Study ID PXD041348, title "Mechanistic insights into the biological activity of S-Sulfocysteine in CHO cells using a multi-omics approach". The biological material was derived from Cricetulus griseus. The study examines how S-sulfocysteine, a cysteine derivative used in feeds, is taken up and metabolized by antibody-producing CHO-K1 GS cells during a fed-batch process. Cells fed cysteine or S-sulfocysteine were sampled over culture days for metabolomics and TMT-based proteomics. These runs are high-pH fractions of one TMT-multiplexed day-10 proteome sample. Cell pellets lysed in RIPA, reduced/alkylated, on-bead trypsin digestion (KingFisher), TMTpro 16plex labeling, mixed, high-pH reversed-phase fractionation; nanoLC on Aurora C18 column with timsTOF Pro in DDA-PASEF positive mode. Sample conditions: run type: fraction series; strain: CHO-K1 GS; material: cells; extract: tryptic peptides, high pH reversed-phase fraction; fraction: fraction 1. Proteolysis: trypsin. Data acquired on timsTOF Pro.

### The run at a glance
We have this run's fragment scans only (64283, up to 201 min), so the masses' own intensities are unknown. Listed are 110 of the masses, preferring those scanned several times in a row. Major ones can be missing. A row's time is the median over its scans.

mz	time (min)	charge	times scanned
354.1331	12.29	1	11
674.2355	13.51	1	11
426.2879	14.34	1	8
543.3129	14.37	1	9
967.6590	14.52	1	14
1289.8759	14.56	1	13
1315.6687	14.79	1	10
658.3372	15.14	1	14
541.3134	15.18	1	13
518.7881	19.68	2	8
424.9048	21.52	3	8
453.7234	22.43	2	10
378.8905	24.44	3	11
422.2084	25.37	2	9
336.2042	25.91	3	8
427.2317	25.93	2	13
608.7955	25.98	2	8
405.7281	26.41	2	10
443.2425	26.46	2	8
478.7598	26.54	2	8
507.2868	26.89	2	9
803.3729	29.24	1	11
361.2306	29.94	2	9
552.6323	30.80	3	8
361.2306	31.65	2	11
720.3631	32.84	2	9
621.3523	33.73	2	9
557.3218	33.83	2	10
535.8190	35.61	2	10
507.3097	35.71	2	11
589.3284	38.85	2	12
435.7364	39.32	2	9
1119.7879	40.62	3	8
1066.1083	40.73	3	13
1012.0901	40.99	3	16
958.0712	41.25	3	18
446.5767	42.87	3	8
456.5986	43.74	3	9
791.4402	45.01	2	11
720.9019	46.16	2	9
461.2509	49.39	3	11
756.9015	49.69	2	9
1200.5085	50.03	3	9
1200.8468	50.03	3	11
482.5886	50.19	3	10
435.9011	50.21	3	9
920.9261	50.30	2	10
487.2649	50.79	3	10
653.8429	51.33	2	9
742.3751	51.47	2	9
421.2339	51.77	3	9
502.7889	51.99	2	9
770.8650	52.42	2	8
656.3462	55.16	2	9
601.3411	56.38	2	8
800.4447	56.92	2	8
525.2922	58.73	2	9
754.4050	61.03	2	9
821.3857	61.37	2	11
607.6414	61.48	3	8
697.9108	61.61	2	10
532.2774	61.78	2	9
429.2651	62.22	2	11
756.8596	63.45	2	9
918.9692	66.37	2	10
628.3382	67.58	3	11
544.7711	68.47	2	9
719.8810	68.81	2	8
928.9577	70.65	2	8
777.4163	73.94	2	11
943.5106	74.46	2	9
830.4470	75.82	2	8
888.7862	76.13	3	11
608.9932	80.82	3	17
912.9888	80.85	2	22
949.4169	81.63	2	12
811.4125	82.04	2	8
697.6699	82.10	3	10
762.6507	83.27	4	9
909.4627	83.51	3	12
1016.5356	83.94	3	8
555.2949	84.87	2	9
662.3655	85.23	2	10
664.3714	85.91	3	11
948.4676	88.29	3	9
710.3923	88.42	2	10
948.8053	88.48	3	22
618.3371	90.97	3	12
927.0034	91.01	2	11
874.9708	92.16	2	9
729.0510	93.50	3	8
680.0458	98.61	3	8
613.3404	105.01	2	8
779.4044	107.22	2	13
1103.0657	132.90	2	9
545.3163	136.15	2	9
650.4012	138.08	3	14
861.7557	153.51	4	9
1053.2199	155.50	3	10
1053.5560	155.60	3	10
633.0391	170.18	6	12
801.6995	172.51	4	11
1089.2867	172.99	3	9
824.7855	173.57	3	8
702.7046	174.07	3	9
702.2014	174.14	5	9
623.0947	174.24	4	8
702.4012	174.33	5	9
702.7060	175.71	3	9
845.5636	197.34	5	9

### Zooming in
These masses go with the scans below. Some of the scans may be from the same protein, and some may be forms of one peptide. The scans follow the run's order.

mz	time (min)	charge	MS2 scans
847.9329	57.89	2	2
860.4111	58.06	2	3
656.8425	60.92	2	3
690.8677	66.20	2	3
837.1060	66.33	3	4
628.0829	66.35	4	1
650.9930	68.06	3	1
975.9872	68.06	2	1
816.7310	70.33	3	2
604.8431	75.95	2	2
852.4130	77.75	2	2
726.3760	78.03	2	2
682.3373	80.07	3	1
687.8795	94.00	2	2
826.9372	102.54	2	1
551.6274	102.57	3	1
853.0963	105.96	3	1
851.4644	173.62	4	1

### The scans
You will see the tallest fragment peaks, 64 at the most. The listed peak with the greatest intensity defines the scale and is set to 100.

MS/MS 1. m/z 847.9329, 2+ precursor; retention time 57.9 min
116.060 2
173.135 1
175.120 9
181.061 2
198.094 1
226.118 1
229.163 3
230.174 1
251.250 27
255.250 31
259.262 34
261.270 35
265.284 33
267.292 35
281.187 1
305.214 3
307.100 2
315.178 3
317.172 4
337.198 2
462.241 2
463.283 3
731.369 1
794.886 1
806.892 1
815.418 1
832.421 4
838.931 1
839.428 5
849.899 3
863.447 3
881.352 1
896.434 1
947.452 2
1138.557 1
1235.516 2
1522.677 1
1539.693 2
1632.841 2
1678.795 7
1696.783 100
Fragment ions:
- y1, 175.120
- y6, 731.369
- y7, 832.421
- y8, 947.452
- b5, 863.447
- precursor-H2O 2+, 838.931
- precursor-NH3 2+, 839.428
- tag ion, 305.214
Best candidate: [+304.2071]-NSEIDTNQNSLR - 75% / another sequence or form - 25%
Source protein: Disabled 2, mitogen-responsive phosphoprotein (Dab2, A0A8C2MQT1), if the peptide is right

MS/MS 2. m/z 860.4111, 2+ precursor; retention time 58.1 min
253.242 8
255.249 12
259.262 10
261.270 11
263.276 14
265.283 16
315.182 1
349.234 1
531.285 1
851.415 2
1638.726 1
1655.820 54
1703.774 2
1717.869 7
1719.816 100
Fragment ions:
- y5, 531.285
- precursor-H2O 2+, 851.415
- precursor, 1719.816
Best candidate: [+304.2071]-YTQETM[+15.9949]DEAVGR - 60% / another sequence or form - 40%
Source protein: von Willebrand factor A domain-containing protein 5A (LOC100763569, A0A9J7FSJ4), if the peptide is right

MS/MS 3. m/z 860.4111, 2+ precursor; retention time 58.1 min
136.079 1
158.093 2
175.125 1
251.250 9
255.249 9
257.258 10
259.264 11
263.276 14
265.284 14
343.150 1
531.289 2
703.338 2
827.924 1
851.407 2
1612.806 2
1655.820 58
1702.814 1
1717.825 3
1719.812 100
Fragment ions:
- y5, 531.289
- y1-NH3, 158.093
- precursor-H2O 2+, 851.407
- precursor, 1719.812
Best candidate: [+304.2071]-YTQETM[+15.9949]DEAVGR - 60% / another sequence or form - 40%
Source protein: von Willebrand factor A domain-containing protein 5A (LOC100763569, A0A9J7FSJ4), if the peptide is right

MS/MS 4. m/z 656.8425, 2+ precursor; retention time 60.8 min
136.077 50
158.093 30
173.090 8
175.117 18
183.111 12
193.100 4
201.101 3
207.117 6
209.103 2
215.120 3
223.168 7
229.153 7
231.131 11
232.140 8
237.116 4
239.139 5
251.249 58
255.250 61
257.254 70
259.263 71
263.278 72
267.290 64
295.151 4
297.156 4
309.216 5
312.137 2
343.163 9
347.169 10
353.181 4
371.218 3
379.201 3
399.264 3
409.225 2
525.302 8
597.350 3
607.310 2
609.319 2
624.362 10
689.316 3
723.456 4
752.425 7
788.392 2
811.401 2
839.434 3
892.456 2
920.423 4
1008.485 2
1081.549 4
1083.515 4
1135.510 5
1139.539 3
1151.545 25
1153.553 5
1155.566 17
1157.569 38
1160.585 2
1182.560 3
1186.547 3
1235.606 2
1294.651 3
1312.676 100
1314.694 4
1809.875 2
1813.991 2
Fragment ions:
- y1, 175.117
- y2, 232.140
- y3, 347.169
- y6, 689.316
- y7, 788.392
- b2, 525.302
- b3, 624.362
- b4, 752.425
- b7, 1081.549
- y1-NH3, 158.093
- precursor, 1312.676
- imm Y, 136.077
Best candidate: [+304.2071]-GYVQVDDGR - 99%
Source protein: Arginine--tRNA ligase, cytoplasmic (RARS1, P37880)

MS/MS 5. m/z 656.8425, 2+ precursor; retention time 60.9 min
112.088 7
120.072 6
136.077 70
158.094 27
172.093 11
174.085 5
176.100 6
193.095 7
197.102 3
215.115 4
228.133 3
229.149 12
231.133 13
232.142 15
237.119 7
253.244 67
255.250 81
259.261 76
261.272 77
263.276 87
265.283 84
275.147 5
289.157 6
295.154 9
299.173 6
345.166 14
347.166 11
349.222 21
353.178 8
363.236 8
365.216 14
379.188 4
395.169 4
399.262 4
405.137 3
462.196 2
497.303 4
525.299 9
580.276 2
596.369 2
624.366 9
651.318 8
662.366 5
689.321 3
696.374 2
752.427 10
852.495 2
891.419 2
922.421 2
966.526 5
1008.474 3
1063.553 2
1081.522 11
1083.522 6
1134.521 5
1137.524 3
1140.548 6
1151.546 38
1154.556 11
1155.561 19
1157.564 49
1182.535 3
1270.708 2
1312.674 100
Same precursor as scan 4 and at about the same time. The peaks in common include that scan's b2, b3, b4, y2, y3 and y6.
Fragment ions:
- y2, 232.142
- y3, 347.166
- y4, 462.196
- y6, 689.321
- y6 2+, 345.166
- b2, 525.299
- b3, 624.366
- b4, 752.427
- b6, 966.526
- y1-NH3, 158.094
- y2-NH3, 215.115
- b7-H2O, 1063.553
- a2, 497.303
- a3, 596.369
- imm R-NH3, 112.088
- imm Y, 136.077
Best candidate: [+304.2071]-GYVQVDDGR - 99%
Source protein: Arginine--tRNA ligase, cytoplasmic (RARS1, P37880)

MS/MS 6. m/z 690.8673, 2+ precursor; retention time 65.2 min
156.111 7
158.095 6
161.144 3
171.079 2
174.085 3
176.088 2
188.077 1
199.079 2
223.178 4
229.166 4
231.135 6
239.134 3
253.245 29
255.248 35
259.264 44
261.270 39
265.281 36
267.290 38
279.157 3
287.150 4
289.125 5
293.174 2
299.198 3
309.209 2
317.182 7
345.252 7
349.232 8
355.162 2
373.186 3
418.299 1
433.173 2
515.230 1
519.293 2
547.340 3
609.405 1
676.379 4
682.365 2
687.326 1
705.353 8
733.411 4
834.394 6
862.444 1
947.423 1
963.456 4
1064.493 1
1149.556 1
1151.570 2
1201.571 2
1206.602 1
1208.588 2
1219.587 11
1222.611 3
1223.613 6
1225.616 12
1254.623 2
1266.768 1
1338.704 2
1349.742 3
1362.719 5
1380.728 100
Fragment ions:
- y5, 519.293
- y7, 705.353
- y8, 834.394
- y9, 963.456
- b1, 418.299
- b2, 547.340
- b3, 676.379
- b4, 733.411
- b5, 862.444
- b9, 1206.602
- y1-NH3, 158.095
- precursor-NH3 2+, 682.365
- precursor, 1380.728
Best candidate: [+304.2071]-LEEGESGSLR - 90%
Source protein: Conserved oligomeric Golgi complex subunit 3 (Cog3, A0A8C2MYT9)

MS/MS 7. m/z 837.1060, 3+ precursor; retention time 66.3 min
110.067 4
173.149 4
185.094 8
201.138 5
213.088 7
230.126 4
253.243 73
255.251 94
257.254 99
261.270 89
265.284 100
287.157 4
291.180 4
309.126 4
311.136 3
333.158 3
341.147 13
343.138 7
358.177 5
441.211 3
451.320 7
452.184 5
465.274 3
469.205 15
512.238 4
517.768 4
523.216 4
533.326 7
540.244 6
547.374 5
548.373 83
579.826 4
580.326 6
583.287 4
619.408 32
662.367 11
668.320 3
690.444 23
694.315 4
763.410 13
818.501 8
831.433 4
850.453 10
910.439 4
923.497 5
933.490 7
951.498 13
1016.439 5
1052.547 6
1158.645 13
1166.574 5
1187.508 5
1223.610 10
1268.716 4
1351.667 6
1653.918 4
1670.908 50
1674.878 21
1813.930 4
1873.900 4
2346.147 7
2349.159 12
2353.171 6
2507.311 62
Fragment ions:
- y1, 451.320
- y2, 548.373
- y3, 619.408
- y4, 690.444
- y5, 818.501
- y8, 1158.645
- y8 2+, 579.826
- b2, 533.326
- b3, 662.367
- b4, 763.410
- b5, 850.453
- b6, 951.498
- b7, 1052.547
- b8, 1166.574
- b9, 1223.610
- b10, 1351.667
- y6-NH3 2+, 465.274
- b6-H2O, 933.490
- a6, 923.497
- precursor-NH3 3+, 831.433
- internal QPD, 341.147
- internal QPDQ, 469.205
- internal PDQQA, 540.244
Best candidate: [+304.2071]-EVETSTTNGQPDQQAAPK[+304.2071] - 99%
Source protein: Disabled 2, mitogen-responsive phosphoprotein (Dab2, A0A8C2MQT1)

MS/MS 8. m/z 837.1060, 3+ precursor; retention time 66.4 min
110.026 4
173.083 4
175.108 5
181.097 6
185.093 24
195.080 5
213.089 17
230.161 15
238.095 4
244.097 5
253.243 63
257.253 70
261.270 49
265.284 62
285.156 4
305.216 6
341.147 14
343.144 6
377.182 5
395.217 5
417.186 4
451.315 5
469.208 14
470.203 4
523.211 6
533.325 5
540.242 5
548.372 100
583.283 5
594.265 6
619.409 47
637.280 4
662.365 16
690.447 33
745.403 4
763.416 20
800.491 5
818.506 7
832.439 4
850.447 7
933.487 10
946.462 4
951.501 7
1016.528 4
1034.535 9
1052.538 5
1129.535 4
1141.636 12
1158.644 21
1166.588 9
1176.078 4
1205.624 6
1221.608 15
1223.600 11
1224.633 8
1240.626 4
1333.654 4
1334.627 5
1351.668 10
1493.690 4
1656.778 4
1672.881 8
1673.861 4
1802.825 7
Same precursor as scan 7 and at about the same time. Shared peaks include that scan's b9, b10, y1, y2, y3, y4, y5 and y8.
Fragment ions:
- y1, 451.315
- y2, 548.372
- y3, 619.409
- y4, 690.447
- y5, 818.506
- y8, 1158.644
- b2, 533.325
- b3, 662.365
- b4, 763.416
- b5, 850.447
- b6, 951.501
- b7, 1052.538
- b8, 1166.588
- b9, 1223.600
- b10, 1351.668
- b4-H2O, 745.403
- b5-H2O, 832.439
- b6-H2O, 933.487
- b7-H2O, 1034.535
- b10-H2O, 1333.654
- b10-NH3, 1334.627
- b14-NH3, 1802.825
- internal PD-CO, 185.093
- internal PD, 213.089
- internal QPD, 341.147
- internal PDQQA, 540.242
- tag ion, 305.216
Best candidate: [+304.2071]-EVETSTTNGQPDQQAAPK[+304.2071] - 99%
Source protein: Disabled 2, mitogen-responsive phosphoprotein (Dab2, A0A8C2MQT1)

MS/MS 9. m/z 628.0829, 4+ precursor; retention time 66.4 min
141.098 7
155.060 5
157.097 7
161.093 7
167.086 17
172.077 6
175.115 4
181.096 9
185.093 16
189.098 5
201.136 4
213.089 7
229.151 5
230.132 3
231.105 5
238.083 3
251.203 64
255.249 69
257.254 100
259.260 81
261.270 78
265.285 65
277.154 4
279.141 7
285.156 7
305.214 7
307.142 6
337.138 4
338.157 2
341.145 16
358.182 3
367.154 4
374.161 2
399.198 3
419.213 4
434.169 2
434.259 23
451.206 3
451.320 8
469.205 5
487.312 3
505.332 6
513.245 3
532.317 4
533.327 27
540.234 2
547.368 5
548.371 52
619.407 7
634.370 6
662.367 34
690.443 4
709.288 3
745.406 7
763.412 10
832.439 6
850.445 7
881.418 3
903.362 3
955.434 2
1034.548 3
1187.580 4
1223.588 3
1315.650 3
Same neutral mass as scan 7, in a different charge state and at about the same time. The peaks in common include scan 7's b3, b4, b5, b9, y1, y2, y3 and y4.
Fragment ions:
- y1, 451.320
- y2, 548.371
- y3, 619.407
- y4, 690.443
- b1, 434.259
- b2, 533.327
- b3, 662.367
- b4, 763.412
- b5, 850.445
- b9, 1223.588
- b4-H2O, 745.406
- b5-H2O, 832.439
- a2, 505.332
- a3, 634.370
- internal QPD, 341.145
- internal QQAA, 399.198
- internal QPDQ, 469.205
- tag ion, 305.214
Best candidate: [+304.2071]-EVETSTTNGQPDQQAAPK[+304.2071] - 99%
Source protein: Disabled 2, mitogen-responsive phosphoprotein (Dab2, A0A8C2MQT1)

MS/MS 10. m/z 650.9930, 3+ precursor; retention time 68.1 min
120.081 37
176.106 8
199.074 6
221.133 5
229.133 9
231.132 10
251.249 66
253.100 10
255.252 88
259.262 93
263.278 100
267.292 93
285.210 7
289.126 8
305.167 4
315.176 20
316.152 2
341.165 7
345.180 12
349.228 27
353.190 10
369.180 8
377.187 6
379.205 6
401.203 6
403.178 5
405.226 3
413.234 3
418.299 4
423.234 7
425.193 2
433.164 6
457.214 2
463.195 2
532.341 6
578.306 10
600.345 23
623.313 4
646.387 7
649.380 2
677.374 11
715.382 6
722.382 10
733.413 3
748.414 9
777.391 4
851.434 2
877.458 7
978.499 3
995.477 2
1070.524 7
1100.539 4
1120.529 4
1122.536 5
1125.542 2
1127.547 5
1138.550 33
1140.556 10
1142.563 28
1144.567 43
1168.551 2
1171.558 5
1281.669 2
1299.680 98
Fragment ions:
- y5, 600.345
- y6, 715.382
- b1, 418.299
- b2, 532.341
- b3, 646.387
- b4, 733.413
- y8-H2O 2+, 457.214
Best candidate: [+304.2071]-INNSADTSEDPSLQR - 90%
Source protein: BAR/IMD domain-containing adapter protein 2-like 1 (Baiap2l1, A0A9J7JQ25)
Probable second peptide in the scan: [+304.2071]-GSEVAETFR, charge 2, m/z 650.34; its peaks: y3 423.234, y5 623.313, b4 677.374, y6 722.382, b5 748.414, b6 877.458

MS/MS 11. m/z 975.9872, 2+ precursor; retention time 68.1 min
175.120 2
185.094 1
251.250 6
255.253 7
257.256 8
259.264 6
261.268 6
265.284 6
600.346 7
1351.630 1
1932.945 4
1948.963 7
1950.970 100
Fragment ions:
- y1, 175.120
- y5, 600.346
- b10, 1351.630
- precursor, 1950.970
Best candidate: [+304.2071]-INNSADTSEDPSLQR - 60% / another sequence or form - 40%
Source protein: BAR/IMD domain-containing adapter protein 2-like 1 (Baiap2l1, A0A9J7JQ25), if the peptide is right

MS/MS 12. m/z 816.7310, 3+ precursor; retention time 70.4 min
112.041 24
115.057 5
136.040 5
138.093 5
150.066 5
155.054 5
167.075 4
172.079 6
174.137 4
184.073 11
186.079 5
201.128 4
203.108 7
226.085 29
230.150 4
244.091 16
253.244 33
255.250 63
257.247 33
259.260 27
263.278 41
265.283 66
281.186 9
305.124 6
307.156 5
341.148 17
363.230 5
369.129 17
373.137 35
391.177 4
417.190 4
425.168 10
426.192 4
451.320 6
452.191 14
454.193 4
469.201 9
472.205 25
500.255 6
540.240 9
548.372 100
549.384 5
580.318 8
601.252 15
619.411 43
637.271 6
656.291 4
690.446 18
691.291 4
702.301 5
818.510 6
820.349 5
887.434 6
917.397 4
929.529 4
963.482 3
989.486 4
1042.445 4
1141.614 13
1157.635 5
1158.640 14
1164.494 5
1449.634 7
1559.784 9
Relative to scan 7, this peptide measures about 61.12 Da lighter. Shared peaks include that scan's y1, y2, y3, y4, y5 and y8. Shifted by that mass: scan 7's b2 to 472.205 (b4 here), b3 to 601.252 (b5 here), b4 to 702.301 (b6 here).
Fragment ions:
- y1, 451.320
- y2, 548.372
- y3, 619.411
- y4, 690.446
- y5, 818.510
- y8, 1158.640
- b2, 244.091
- b3, 373.137
- b4, 472.205
- b5, 601.252
- b6, 702.301
- y6-NH3, 929.529
- y8-NH3, 1141.614
- b2-H2O, 226.085
- b4-H2O, 454.193
- internal QPD, 341.148
- internal PDQQA, 540.240
Best candidate: [+42.0106]-SNEVETSTTNGQPDQQAAPK[+304.2071] - 99%
Source protein: Disabled 2, mitogen-responsive phosphoprotein (Dab2, A0A8C2MQT1)

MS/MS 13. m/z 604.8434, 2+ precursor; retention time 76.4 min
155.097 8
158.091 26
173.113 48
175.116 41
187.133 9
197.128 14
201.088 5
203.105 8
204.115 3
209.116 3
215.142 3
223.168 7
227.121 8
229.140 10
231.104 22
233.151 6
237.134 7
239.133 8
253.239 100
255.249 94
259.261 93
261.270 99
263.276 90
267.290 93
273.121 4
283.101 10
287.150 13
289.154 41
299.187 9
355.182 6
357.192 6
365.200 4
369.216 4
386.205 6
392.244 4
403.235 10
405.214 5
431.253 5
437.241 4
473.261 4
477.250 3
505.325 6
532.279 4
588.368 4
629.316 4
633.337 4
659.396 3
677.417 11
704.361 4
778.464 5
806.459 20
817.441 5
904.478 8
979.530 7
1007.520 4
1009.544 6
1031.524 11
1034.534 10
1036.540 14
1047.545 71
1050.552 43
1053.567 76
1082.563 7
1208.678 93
Fragment ions:
- y1, 175.116
- y3, 403.235
- y4, 532.279
- y6, 704.361
- y7, 817.441
- b1, 392.244
- b2, 505.325
- b4, 677.417
- b5, 806.459
- y1-NH3, 158.091
- y2-NH3, 273.121
- y3-NH3, 386.205
- b3-H2O, 588.368
- b4-H2O, 659.396
- a5, 778.464
- precursor, 1208.678
Best candidate: [+304.2071]-SLTAEIDR - 90%
Source protein: Arginine--tRNA ligase, cytoplasmic (RARS1, P37880)

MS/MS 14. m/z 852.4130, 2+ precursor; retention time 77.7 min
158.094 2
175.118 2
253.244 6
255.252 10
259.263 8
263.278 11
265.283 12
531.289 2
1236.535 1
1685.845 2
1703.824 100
Fragment ions:
- y1, 175.118
- y5, 531.289
- y11, 1236.535
- y1-NH3, 158.094
- precursor, 1703.824
Best candidate: [+304.2071]-YTQETMDEAVGR - 90%
Source protein: von Willebrand factor A domain-containing protein 5A (LOC100763569, A0A9J7FSJ4)

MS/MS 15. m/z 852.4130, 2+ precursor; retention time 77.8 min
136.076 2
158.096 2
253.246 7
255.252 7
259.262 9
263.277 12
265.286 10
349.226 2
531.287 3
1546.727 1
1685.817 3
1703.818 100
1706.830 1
Fragment ions:
- y5, 531.287
- precursor, 1703.818
- imm Y, 136.076
Best candidate: [+304.2071]-YTQETMDEAVGR - 60% / another sequence or form - 40%
Source protein: von Willebrand factor A domain-containing protein 5A (LOC100763569, A0A9J7FSJ4), if the peptide is right

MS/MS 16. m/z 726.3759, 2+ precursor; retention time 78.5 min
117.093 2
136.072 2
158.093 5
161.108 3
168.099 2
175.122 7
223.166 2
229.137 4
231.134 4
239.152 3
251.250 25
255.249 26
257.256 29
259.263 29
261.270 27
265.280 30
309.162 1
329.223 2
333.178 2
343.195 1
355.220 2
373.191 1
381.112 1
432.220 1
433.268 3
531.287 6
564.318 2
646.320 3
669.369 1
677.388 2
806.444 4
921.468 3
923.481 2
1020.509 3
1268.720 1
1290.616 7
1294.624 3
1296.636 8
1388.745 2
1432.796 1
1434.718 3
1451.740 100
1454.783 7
Fragment ions:
- y1, 175.122
- y3, 432.220
- y4, 531.287
- y5, 646.320
- b1, 433.268
- b2, 564.318
- b3, 677.388
- b4, 806.444
- b5, 921.468
- y1-NH3, 158.093
Best candidate: [+304.2071]-QMLEDVQER - 90%
Source protein: Conserved oligomeric Golgi complex subunit 3 (Cog3, A0A8C2MYT9)

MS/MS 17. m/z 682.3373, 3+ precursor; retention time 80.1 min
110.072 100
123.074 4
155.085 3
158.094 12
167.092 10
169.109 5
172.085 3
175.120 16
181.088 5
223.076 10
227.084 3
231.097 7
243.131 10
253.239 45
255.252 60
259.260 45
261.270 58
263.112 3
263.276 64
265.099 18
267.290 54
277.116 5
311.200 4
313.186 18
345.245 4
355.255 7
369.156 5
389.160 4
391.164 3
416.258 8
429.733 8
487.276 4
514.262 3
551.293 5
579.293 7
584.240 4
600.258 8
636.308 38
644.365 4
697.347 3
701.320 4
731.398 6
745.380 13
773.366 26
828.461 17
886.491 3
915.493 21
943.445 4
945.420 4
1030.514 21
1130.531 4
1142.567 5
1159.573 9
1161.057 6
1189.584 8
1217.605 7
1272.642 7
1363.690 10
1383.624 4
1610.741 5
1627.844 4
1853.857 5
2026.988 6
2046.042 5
Fragment ions:
- y1, 175.120
- y3, 416.258
- y5, 644.365
- y6, 731.398
- y7, 828.461
- y8, 915.493
- y9, 1030.514
- y10, 1159.573
- y11, 1272.642
- b2, 579.293
- b3, 636.308
- b4, 773.366
- b7, 1130.531
- b10 2+, 701.320
- y1-NH3, 158.094
- y4-NH3, 514.262
- b10-H2O, 1383.624
- b14-NH3, 1853.857
- a2, 551.293
- imm H, 110.072
Best candidate: [+304.2071]-NC[+57.0215]GHLEDSPSLDQLR - 99%
Source protein: Arginine--tRNA ligase, cytoplasmic (RARS1, P37880)

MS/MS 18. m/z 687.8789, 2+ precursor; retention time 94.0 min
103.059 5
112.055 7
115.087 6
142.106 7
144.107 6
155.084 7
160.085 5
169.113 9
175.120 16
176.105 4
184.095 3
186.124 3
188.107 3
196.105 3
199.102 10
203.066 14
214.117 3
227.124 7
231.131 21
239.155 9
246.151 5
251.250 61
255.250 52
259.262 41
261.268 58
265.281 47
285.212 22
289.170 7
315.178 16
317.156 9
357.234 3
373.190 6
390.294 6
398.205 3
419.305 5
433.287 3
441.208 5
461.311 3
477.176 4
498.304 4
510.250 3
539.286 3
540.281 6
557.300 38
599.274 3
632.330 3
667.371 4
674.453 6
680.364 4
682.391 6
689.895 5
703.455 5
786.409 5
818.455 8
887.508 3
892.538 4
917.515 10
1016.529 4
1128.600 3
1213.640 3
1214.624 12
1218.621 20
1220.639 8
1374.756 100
Fragment ions: no ion series assigned
Best candidate: unidentified

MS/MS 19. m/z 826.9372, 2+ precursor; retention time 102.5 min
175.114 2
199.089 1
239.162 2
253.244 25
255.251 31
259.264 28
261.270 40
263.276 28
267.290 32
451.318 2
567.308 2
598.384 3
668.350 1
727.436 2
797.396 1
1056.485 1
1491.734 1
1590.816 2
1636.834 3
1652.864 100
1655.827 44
Fragment ions:
- y1, 451.318
- y2, 598.384
- y3, 727.436
- b2, 567.308
- b3, 668.350
- b4, 797.396
- precursor, 1652.864
Best candidate: [+304.2071]-FDTEEEFK[+304.2071] - 90%
Source protein: Arginine--tRNA ligase, cytoplasmic (RARS1, P37880)

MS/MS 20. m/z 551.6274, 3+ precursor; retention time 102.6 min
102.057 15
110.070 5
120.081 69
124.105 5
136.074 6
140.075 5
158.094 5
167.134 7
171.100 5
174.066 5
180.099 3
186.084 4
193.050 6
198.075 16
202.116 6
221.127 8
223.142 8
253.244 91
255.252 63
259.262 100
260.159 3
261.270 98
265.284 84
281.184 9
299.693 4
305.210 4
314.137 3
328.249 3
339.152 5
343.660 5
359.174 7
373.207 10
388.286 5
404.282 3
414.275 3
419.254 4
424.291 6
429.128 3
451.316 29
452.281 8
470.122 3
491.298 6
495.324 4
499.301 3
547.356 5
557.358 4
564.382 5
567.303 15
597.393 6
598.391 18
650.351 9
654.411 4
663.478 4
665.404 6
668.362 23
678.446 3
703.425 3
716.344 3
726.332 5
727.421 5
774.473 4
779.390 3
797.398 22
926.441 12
The same neutral mass as scan 19, at another charge and at about the same time. Shared peaks include that scan's b2, b3, b4, y1, y2 and y3.
Fragment ions:
- y1, 451.316
- y2, 598.391
- y2 2+, 299.693
- y3, 727.421
- b1, 452.281
- b2, 567.303
- b3, 668.362
- b4, 797.398
- b5, 926.441
- b3-H2O, 650.351
- b4-H2O, 779.390
- a1, 424.291
- imm F, 120.081
Best candidate: [+304.2071]-FDTEEEFK[+304.2071] - 99%
Source protein: Arginine--tRNA ligase, cytoplasmic (RARS1, P37880)

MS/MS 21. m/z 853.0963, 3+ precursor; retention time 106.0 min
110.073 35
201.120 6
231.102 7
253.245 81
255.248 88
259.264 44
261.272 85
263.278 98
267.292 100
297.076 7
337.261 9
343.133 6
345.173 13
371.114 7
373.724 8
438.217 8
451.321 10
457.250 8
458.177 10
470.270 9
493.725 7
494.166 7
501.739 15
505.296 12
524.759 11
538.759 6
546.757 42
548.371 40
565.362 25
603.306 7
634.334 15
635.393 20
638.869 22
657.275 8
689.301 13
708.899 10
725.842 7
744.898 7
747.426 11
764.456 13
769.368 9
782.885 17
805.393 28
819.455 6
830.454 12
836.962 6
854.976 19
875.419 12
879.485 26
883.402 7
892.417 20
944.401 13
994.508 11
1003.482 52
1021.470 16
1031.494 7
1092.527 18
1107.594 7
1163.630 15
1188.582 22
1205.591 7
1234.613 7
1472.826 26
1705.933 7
Fragment ions:
- y1, 451.321
- y2, 565.362
- y4, 764.456
- y5, 879.485
- y6, 994.508
- y7, 1107.594
- b2, 505.296
- b3, 634.334
- b5, 805.393
- b6, 892.417
- b7, 1021.470
- b9, 1205.591
- y4-NH3, 747.426
- b9-NH3, 1188.582
Best candidate: [+304.2071]-AEENGSEALMNLDDQANK[+304.2071] - 99%
Source protein: Disabled 2, mitogen-responsive phosphoprotein (Dab2, A0A8C2MQT1)

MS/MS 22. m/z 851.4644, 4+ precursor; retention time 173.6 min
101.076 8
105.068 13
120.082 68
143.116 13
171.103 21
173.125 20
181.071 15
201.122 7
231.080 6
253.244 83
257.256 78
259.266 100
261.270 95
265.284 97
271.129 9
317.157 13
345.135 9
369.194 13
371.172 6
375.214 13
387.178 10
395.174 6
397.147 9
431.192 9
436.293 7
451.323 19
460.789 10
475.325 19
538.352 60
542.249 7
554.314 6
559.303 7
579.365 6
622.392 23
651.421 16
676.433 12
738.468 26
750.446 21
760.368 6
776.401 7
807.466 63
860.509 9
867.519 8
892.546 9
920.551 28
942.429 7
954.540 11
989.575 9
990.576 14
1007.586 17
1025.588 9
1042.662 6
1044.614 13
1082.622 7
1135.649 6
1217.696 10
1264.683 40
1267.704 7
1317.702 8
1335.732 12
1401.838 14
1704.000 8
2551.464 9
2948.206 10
Fragment ions:
- y1, 451.323
- y2, 538.352
- y4, 738.468
- y5, 867.519
- y6, 954.540
- y7, 1025.588
- y8, 1082.622
- b2, 475.325
- b3, 622.392
- b4, 750.446
- b5, 807.466
- b6, 920.551
- b7, 1007.586
- b8, 1135.649
- b9, 1264.683
- b10, 1335.732
- b7-H2O, 989.575
- b7-NH3, 990.576
- b10-H2O, 1317.702
- imm F, 120.082
Best candidate: [+304.2071]-AVFQGLSQEALSAC[+57.0215]IQSLLGASESISK[+304.2071] - 99%
Source protein: Conserved oligomeric Golgi complex subunit 3 (Cog3, A0A8C2MYT9)

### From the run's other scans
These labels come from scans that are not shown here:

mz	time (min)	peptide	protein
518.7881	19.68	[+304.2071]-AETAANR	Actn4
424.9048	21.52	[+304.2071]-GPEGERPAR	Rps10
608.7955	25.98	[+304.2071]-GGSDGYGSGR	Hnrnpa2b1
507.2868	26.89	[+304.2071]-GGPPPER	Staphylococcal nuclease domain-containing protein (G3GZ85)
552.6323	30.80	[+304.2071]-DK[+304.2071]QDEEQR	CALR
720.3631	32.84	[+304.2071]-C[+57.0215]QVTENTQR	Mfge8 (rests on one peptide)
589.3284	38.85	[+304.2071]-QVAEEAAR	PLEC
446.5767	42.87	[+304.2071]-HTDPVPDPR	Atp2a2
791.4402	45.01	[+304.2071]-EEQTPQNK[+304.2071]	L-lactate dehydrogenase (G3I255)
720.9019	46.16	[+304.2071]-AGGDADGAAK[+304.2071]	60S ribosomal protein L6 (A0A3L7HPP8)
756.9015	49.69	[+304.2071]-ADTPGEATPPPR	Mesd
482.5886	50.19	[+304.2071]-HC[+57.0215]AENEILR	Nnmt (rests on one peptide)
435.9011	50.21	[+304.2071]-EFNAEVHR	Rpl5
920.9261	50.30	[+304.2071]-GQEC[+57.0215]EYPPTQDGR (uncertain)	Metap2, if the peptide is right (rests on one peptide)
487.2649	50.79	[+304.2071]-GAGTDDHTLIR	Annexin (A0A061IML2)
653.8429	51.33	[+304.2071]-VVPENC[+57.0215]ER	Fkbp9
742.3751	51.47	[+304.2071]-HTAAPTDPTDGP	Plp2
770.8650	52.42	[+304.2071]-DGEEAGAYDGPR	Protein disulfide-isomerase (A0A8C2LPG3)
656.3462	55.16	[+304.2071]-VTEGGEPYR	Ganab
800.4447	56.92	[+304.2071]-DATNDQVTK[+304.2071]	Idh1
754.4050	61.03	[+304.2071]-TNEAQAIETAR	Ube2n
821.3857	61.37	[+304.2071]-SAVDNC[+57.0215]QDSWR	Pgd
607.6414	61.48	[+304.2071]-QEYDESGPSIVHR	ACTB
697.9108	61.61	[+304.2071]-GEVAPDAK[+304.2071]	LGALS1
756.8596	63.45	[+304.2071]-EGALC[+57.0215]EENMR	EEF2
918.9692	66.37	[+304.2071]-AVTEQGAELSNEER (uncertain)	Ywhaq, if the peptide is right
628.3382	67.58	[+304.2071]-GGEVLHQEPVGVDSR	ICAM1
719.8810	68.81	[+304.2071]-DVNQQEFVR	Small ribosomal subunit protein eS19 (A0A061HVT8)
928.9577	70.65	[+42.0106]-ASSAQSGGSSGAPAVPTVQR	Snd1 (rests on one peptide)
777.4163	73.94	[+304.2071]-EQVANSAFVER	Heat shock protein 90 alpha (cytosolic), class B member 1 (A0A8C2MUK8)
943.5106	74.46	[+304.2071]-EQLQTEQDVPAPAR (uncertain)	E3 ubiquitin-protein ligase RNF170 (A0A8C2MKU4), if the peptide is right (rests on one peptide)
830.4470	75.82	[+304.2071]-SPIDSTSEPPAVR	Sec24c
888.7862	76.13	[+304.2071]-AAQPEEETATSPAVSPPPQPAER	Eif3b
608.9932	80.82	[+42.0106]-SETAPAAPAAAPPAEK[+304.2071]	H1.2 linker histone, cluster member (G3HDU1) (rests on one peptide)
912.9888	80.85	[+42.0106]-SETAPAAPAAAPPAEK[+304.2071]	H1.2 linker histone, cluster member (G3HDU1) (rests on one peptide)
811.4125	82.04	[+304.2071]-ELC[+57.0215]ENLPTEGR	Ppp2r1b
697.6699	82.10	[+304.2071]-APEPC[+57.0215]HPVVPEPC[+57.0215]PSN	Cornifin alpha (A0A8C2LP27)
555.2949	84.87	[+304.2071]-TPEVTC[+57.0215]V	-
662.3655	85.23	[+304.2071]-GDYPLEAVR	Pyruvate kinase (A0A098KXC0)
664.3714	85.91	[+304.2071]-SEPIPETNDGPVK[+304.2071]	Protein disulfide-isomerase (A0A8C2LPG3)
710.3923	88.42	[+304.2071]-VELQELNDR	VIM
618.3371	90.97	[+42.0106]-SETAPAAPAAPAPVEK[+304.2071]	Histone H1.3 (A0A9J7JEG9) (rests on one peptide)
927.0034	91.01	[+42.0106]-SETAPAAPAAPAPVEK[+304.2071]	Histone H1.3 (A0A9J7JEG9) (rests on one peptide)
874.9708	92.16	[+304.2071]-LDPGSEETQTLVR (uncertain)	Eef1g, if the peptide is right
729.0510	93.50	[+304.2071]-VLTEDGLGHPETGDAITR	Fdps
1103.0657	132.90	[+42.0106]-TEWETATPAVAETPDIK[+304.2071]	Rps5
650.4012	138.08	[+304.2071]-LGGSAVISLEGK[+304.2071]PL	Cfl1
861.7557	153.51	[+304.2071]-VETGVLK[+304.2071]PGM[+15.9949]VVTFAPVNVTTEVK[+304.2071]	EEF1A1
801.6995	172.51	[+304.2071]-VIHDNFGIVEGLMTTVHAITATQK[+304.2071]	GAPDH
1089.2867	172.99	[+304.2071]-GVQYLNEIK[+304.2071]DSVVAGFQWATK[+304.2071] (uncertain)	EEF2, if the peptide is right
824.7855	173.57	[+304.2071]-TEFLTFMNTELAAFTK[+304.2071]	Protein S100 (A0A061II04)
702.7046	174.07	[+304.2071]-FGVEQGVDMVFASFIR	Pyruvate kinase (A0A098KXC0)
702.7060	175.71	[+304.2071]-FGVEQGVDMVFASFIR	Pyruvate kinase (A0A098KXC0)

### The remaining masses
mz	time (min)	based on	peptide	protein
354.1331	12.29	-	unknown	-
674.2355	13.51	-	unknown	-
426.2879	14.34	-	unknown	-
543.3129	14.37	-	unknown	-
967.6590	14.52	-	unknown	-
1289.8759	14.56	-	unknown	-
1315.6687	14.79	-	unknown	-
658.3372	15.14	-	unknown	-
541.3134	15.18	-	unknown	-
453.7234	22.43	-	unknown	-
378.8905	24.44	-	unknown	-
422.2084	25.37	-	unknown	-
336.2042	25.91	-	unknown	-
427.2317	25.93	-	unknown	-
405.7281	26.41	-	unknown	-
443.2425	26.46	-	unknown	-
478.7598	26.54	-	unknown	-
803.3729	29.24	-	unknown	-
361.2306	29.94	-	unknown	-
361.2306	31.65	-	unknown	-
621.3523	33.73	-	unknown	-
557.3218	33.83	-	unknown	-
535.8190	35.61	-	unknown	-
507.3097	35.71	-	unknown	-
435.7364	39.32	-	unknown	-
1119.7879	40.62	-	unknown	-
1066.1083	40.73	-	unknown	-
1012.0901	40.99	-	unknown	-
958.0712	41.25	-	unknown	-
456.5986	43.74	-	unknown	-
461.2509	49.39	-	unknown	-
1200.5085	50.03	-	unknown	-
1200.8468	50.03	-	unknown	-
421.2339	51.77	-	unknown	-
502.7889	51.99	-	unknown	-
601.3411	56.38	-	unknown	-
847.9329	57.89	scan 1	[+304.2071]-NSEIDTNQNSLR (uncertain)	Dab2, if the peptide is right
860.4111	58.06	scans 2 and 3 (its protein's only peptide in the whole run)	[+304.2071]-YTQETM[+15.9949]DEAVGR (uncertain)	von Willebrand factor A domain-containing protein 5A (A0A9J7FSJ4), if the peptide is right (rests on one peptide)
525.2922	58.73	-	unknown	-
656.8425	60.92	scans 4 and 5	[+304.2071]-GYVQVDDGR	RARS1
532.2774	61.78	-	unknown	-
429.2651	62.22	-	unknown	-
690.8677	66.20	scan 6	[+304.2071]-LEEGESGSLR	Cog3
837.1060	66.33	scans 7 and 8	[+304.2071]-EVETSTTNGQPDQQAAPK[+304.2071]	Dab2
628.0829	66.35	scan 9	[+304.2071]-EVETSTTNGQPDQQAAPK[+304.2071]	Dab2
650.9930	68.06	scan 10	[+304.2071]-INNSADTSEDPSLQR	Baiap2l1
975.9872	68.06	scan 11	[+304.2071]-INNSADTSEDPSLQR (uncertain)	Baiap2l1, if the peptide is right
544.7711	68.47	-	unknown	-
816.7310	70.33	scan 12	[+42.0106]-SNEVETSTTNGQPDQQAAPK[+304.2071]	Dab2
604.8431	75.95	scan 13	[+304.2071]-SLTAEIDR	RARS1
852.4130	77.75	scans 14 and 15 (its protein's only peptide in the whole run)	[+304.2071]-YTQETMDEAVGR	von Willebrand factor A domain-containing protein 5A (A0A9J7FSJ4) (rests on one peptide)
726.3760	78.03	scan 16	[+304.2071]-QMLEDVQER	Cog3
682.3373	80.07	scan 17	[+304.2071]-NC[+57.0215]GHLEDSPSLDQLR	RARS1
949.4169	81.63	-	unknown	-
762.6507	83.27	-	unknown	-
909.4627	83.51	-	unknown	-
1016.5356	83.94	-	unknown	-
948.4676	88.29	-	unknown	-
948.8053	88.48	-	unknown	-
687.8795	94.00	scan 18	unknown	-
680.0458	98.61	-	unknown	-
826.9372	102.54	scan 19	[+304.2071]-FDTEEEFK[+304.2071]	RARS1
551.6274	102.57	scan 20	[+304.2071]-FDTEEEFK[+304.2071]	RARS1
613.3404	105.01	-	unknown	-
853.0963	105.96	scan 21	[+304.2071]-AEENGSEALMNLDDQANK[+304.2071]	Dab2
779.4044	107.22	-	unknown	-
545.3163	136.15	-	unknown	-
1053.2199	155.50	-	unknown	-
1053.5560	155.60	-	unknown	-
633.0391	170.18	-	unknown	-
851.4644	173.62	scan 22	[+304.2071]-AVFQGLSQEALSAC[+57.0215]IQSLLGASESISK[+304.2071]	Cog3
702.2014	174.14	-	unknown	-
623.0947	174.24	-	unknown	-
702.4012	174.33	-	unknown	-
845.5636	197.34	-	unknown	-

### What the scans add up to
- Scans 4, 5, 13, 17, 19 and 20: 4 peptides of Arginine--tRNA ligase, cytoplasmic (RARS1, P37880). These scans cover residues 21-28, 31-45, 281-288 and 354-362 of its 661 residues.
- Scans 6, 16 and 22: 3 peptides of Conserved oligomeric Golgi complex subunit 3 (Cog3, A0A8C2MYT9). These scans cover residues 455-463, 520-529 and 575-601 of its 828 residues.
- Scans 7, 8, 9, 12 and 21: 3 peptides of Disabled 2, mitogen-responsive phosphoprotein (Dab2, A0A8C2MQT1). These scans cover residues 2-21 and 188-205 of its 765 residues. Scan 1 may belong here too.